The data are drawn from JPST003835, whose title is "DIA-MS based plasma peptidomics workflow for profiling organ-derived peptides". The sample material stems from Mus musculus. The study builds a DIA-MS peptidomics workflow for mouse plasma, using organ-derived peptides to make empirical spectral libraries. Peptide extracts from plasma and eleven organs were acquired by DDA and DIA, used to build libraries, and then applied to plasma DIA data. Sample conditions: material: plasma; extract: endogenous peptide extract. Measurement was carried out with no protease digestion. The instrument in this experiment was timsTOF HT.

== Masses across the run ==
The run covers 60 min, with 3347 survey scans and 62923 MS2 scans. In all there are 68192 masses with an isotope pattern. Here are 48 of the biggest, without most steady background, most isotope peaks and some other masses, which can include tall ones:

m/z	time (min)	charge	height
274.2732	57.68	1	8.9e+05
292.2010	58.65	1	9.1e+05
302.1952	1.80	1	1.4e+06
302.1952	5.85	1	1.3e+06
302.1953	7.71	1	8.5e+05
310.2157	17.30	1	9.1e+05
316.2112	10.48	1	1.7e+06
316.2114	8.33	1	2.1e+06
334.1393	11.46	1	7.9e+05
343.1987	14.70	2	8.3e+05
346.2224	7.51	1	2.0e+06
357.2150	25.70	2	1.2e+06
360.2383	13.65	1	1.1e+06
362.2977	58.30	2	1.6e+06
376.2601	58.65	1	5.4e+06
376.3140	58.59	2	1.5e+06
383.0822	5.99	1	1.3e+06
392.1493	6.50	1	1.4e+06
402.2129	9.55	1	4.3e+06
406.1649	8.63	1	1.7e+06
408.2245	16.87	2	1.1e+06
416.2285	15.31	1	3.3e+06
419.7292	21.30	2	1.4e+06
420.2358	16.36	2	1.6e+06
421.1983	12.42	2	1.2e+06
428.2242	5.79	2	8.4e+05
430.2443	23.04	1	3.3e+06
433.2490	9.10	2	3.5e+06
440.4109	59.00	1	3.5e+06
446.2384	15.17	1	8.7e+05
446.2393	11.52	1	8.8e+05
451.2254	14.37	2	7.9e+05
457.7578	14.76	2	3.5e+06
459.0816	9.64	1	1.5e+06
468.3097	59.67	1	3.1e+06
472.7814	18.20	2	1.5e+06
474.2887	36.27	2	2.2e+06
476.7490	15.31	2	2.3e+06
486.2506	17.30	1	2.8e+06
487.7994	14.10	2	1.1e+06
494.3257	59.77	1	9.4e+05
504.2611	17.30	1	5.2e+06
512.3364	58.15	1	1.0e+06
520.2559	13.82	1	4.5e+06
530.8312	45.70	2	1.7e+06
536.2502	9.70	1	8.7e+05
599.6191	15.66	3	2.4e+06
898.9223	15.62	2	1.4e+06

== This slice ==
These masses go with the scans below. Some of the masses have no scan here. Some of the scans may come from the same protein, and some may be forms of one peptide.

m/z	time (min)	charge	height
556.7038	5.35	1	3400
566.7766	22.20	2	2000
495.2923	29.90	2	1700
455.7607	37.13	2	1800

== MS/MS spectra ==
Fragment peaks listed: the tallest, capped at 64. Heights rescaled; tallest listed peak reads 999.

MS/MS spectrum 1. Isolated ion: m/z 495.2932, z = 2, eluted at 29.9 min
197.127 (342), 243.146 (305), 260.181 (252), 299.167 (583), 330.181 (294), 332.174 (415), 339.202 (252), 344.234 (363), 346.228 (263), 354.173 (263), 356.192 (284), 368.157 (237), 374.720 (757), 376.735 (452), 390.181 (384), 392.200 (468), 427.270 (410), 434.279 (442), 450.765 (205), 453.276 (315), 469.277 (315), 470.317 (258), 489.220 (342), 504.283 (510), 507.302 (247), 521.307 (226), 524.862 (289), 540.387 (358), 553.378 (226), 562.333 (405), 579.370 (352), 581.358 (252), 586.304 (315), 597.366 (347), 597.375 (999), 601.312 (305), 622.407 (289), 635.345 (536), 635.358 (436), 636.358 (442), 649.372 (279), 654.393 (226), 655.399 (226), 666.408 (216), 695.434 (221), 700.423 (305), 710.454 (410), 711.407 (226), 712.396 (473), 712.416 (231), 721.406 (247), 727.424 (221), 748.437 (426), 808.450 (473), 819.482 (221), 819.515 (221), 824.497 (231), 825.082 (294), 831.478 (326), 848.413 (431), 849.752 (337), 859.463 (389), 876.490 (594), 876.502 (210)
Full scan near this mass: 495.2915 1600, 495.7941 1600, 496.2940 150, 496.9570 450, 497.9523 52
Fragment annotation:
521.307  y4
635.345  y5 +N
748.437  y6 +L
374.720  y6^2
876.490  y8 +GA
469.277  b5
597.375  b6 +K
710.454  b7 +I
824.497  b8 +N
504.283  y4-NH3
859.463  y8-NH3
356.192  int(GALN)
Best hit: IGALNKINF
Confidence in the match: confident
Also possible: none close
From: Small conductance calcium-activated potassium channel protein 2 (Kcnn2, P58390) (or a close relative)

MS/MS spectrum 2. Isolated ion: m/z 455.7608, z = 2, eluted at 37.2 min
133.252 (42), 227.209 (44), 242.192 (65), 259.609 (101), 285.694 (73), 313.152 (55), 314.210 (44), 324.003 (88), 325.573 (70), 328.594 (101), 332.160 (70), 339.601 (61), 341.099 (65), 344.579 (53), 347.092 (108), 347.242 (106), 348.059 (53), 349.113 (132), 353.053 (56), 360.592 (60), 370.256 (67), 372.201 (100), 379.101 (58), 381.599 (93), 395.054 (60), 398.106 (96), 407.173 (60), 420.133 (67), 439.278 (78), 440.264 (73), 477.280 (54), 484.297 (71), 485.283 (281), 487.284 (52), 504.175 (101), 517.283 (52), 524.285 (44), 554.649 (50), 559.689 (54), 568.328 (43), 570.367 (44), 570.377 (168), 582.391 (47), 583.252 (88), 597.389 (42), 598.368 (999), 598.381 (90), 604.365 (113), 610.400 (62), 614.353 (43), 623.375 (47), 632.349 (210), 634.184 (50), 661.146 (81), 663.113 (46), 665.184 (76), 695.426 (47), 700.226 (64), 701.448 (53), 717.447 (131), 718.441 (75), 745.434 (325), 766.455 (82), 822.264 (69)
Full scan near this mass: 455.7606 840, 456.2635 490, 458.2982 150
Fragment annotation:
313.152  y2 +FF
695.426  y5 +RII
766.455  y6 +A
372.201  b4
485.283  b5 +I
598.368  b6 +I
745.434  b7 +F
570.377  a6
Best hit: SGARIIFF
Confidence in the match: fairly confident
Also possible: TRNIIFF (doubtful)
From: Androgen-induced gene 1 protein (Aig1, Q9D8B1)

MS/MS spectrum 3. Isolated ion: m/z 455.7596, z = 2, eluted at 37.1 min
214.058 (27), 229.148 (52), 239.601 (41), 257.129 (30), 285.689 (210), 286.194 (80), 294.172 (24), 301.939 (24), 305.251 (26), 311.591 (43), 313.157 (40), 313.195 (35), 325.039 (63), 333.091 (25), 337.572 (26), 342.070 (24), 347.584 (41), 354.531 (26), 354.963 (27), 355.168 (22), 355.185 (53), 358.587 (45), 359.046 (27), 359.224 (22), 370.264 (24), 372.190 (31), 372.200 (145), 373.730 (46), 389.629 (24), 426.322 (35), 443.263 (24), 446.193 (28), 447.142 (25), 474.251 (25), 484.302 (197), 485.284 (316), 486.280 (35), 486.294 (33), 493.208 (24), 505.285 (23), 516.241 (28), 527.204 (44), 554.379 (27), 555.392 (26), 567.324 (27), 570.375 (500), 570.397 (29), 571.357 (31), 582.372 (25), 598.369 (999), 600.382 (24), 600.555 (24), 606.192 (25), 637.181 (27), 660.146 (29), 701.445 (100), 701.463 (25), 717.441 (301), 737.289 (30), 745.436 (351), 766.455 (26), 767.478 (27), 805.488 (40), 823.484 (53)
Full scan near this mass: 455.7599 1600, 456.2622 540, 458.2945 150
Same precursor as scan 2 and at about the same time. Shared peaks include scan 2's b4, b5, b6, b7, y2 and y6.
Fragment annotation:
313.157  y2 +FF
766.455  y6
823.484  y7 +G
372.200  b4
485.284  b5 +I
598.369  b6 +I
745.436  b7 +F
570.375  a6
717.441  a7
Best hit: SGARIIFF
Confidence in the match: confident
Also possible: none close
From: Androgen-induced gene 1 protein (Aig1, Q9D8B1)

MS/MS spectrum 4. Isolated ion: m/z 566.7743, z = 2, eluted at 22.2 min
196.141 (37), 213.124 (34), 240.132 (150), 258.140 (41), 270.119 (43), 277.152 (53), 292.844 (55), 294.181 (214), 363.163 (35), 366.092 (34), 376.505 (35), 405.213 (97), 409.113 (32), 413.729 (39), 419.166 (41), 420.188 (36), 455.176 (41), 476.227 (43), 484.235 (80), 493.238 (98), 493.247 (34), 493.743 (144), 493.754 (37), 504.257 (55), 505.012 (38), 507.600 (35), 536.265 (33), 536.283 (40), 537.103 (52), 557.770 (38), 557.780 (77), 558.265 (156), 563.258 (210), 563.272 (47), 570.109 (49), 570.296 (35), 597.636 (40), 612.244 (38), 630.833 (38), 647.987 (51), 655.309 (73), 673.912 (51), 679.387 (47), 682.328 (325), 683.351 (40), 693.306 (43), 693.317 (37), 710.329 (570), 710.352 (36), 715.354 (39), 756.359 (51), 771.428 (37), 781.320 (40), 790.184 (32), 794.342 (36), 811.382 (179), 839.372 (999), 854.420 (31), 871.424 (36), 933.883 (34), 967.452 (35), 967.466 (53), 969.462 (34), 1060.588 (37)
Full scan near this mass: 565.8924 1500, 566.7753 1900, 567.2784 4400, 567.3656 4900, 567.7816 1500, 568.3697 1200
Fragment annotation:
294.181  y2 +KF
570.296  y4 +FE
476.227  b4
563.258  b5 +S
710.329  b6 +F
839.372  b7 +E
420.188  b7^2
967.466  b8 +K
484.235  b8^2
277.152  y2-NH3
405.213  y3-H2O
693.306  b6-NH3
811.382  a7
557.770  prec-H2O^2
558.265  prec-NH3^2
Best hit: RDFGSFEKF
Confidence in the match: fairly confident
Also possible: none close
From: Superoxide dismutase [Mn], mitochondrial (Sod2, P09671)

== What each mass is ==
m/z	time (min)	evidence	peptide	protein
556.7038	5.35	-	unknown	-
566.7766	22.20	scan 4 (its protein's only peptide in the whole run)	RDFGSFEKF	Sod2 (rests on one peptide)
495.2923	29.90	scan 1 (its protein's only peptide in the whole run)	IGALNKINF	Kcnn2 (or a close relative) (rests on one peptide)
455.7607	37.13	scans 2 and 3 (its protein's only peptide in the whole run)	SGARIIFF	Aig1 (rests on one peptide)